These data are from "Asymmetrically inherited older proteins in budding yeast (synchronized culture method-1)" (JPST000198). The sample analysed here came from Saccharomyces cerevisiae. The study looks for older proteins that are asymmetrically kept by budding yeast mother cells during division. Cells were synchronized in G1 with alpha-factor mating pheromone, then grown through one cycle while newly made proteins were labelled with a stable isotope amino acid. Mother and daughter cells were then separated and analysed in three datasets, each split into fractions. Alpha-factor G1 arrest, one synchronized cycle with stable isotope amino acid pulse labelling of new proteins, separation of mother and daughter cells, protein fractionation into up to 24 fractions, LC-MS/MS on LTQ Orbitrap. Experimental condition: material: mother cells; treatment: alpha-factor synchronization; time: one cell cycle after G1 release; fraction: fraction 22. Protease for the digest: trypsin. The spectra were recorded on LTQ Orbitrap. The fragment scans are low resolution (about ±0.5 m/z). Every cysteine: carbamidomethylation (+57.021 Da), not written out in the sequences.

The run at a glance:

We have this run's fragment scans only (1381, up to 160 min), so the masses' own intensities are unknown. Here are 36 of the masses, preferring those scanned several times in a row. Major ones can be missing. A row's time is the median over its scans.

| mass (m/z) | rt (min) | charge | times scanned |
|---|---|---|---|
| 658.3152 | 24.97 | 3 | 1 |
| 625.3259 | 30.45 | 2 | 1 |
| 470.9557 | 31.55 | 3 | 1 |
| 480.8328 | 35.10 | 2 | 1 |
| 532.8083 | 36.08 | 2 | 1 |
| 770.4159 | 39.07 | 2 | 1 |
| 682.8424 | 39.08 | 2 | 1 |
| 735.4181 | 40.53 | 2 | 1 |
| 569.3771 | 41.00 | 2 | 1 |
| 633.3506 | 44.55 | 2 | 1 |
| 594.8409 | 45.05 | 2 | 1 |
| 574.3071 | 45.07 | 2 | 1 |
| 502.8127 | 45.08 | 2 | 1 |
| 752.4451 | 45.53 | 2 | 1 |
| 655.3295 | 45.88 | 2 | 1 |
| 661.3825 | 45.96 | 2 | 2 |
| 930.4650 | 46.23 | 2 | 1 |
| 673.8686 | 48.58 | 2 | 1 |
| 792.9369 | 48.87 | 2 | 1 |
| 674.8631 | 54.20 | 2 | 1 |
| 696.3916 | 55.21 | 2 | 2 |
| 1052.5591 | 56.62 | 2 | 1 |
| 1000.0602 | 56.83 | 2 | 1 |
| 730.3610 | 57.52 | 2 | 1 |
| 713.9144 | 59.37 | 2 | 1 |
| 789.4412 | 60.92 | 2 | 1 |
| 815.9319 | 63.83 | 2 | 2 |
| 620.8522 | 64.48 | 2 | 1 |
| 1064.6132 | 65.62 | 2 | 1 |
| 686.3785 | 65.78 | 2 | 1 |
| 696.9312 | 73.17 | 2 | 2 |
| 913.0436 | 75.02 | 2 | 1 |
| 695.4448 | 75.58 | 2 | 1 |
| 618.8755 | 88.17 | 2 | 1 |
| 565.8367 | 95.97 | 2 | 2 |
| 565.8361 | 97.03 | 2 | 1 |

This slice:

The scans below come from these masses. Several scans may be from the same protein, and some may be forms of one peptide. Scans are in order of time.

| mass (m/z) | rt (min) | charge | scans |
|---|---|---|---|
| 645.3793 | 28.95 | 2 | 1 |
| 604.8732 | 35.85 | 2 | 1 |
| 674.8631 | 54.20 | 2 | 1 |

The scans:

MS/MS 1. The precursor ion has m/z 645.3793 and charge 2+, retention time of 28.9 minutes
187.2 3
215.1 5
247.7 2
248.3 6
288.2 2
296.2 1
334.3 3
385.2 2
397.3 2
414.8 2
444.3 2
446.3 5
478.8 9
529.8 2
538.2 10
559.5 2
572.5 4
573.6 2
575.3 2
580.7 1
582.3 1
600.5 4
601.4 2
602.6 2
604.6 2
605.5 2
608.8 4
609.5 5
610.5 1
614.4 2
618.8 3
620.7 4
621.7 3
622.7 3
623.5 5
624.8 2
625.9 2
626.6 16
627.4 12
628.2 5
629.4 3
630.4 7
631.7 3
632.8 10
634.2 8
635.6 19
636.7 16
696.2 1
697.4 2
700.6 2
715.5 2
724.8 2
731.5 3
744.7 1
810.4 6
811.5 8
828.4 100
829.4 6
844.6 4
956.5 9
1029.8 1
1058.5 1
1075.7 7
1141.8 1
Labelled peaks: 446.3 -> b(4); 844.6 -> y(7)
Best match: FLGKELVQLDK - toss-up; alternatively VNFNRLKEIR with an M+1 precursor - long shot
Protein: G2/mitotic-specific cyclin-2 (CLB2, P24869), if the peptide is right

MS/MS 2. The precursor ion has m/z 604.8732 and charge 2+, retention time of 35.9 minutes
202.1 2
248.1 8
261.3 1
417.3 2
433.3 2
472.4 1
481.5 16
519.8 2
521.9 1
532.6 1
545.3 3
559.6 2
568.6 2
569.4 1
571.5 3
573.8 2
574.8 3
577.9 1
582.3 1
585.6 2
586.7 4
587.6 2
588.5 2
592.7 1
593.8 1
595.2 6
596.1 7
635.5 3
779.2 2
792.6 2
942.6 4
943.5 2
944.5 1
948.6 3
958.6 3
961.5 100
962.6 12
Labelled peaks: 248.1 -> b(2); 481.5 -> y(9)^2+; 635.5 -> y(6); 942.6 -> b(9); 961.5 -> y(9); 962.6 -> y(9) isotope
Best match: LK[Label:13C(6)]PNDLVGVNK[Label:13C(6)] - likely
Protein: 26S proteasome regulatory subunit 6A (RPT5, P33297), if the peptide is right

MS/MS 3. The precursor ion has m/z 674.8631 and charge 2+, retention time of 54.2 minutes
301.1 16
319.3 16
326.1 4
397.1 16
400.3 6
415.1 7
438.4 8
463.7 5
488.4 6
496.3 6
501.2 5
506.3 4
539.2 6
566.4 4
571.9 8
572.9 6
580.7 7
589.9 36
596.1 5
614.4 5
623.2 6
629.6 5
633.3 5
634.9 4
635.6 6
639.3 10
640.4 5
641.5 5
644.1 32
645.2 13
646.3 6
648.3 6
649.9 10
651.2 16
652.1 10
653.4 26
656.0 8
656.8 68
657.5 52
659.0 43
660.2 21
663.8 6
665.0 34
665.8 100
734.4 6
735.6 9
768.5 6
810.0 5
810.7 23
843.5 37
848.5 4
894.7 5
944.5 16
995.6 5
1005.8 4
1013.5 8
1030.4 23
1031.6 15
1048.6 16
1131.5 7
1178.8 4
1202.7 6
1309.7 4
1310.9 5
Labelled peaks: 438.4 -> y(4); 488.4 -> b(5)-H2O; 506.3 -> b(5); 566.4 -> y(5); 589.9 -> y(10)^2+; 641.5 -> a(6); 651.2 -> b(6)-H2O; 665.8 -> parent-H2O^2+; 843.5 -> y(7); 944.5 -> y(8); 1013.5 -> y(9)-H2O
Best match: GIFSTYNQLTAK[Label:13C(6)] - near certain
Protein: Endoplasmic reticulum transmembrane protein 1 (YET1, P35723)

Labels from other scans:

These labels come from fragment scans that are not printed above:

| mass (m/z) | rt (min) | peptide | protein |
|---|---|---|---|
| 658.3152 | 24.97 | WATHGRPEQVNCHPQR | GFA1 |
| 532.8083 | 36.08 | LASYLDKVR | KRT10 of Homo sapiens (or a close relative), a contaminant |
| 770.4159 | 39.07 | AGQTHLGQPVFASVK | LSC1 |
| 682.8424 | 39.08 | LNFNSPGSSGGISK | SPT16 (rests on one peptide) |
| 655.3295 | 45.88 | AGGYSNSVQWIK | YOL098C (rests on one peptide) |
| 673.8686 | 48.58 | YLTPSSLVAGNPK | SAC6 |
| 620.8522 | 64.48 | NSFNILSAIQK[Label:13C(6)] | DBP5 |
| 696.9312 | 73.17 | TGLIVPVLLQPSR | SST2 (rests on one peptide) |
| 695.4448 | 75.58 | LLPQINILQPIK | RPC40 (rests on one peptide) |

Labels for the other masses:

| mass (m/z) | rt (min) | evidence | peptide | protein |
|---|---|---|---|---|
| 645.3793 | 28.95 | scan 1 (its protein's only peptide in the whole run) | FLGKELVQLDK (uncertain) | CLB2, if the peptide is right (rests on one peptide) |
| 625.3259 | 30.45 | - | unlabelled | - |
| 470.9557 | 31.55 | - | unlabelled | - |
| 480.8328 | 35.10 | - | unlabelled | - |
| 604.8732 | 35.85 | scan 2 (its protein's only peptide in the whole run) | LK[Label:13C(6)]PNDLVGVNK[Label:13C(6)] (uncertain) | RPT5, if the peptide is right (rests on one peptide) |
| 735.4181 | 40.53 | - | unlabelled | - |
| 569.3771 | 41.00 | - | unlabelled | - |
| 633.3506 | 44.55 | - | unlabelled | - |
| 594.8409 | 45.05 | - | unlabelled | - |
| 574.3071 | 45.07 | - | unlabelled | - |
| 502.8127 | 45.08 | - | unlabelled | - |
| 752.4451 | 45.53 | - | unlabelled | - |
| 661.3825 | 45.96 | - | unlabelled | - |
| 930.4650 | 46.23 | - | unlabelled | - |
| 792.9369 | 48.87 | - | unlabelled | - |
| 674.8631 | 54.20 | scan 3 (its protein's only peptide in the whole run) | GIFSTYNQLTAK[Label:13C(6)] | YET1 (rests on one peptide) |
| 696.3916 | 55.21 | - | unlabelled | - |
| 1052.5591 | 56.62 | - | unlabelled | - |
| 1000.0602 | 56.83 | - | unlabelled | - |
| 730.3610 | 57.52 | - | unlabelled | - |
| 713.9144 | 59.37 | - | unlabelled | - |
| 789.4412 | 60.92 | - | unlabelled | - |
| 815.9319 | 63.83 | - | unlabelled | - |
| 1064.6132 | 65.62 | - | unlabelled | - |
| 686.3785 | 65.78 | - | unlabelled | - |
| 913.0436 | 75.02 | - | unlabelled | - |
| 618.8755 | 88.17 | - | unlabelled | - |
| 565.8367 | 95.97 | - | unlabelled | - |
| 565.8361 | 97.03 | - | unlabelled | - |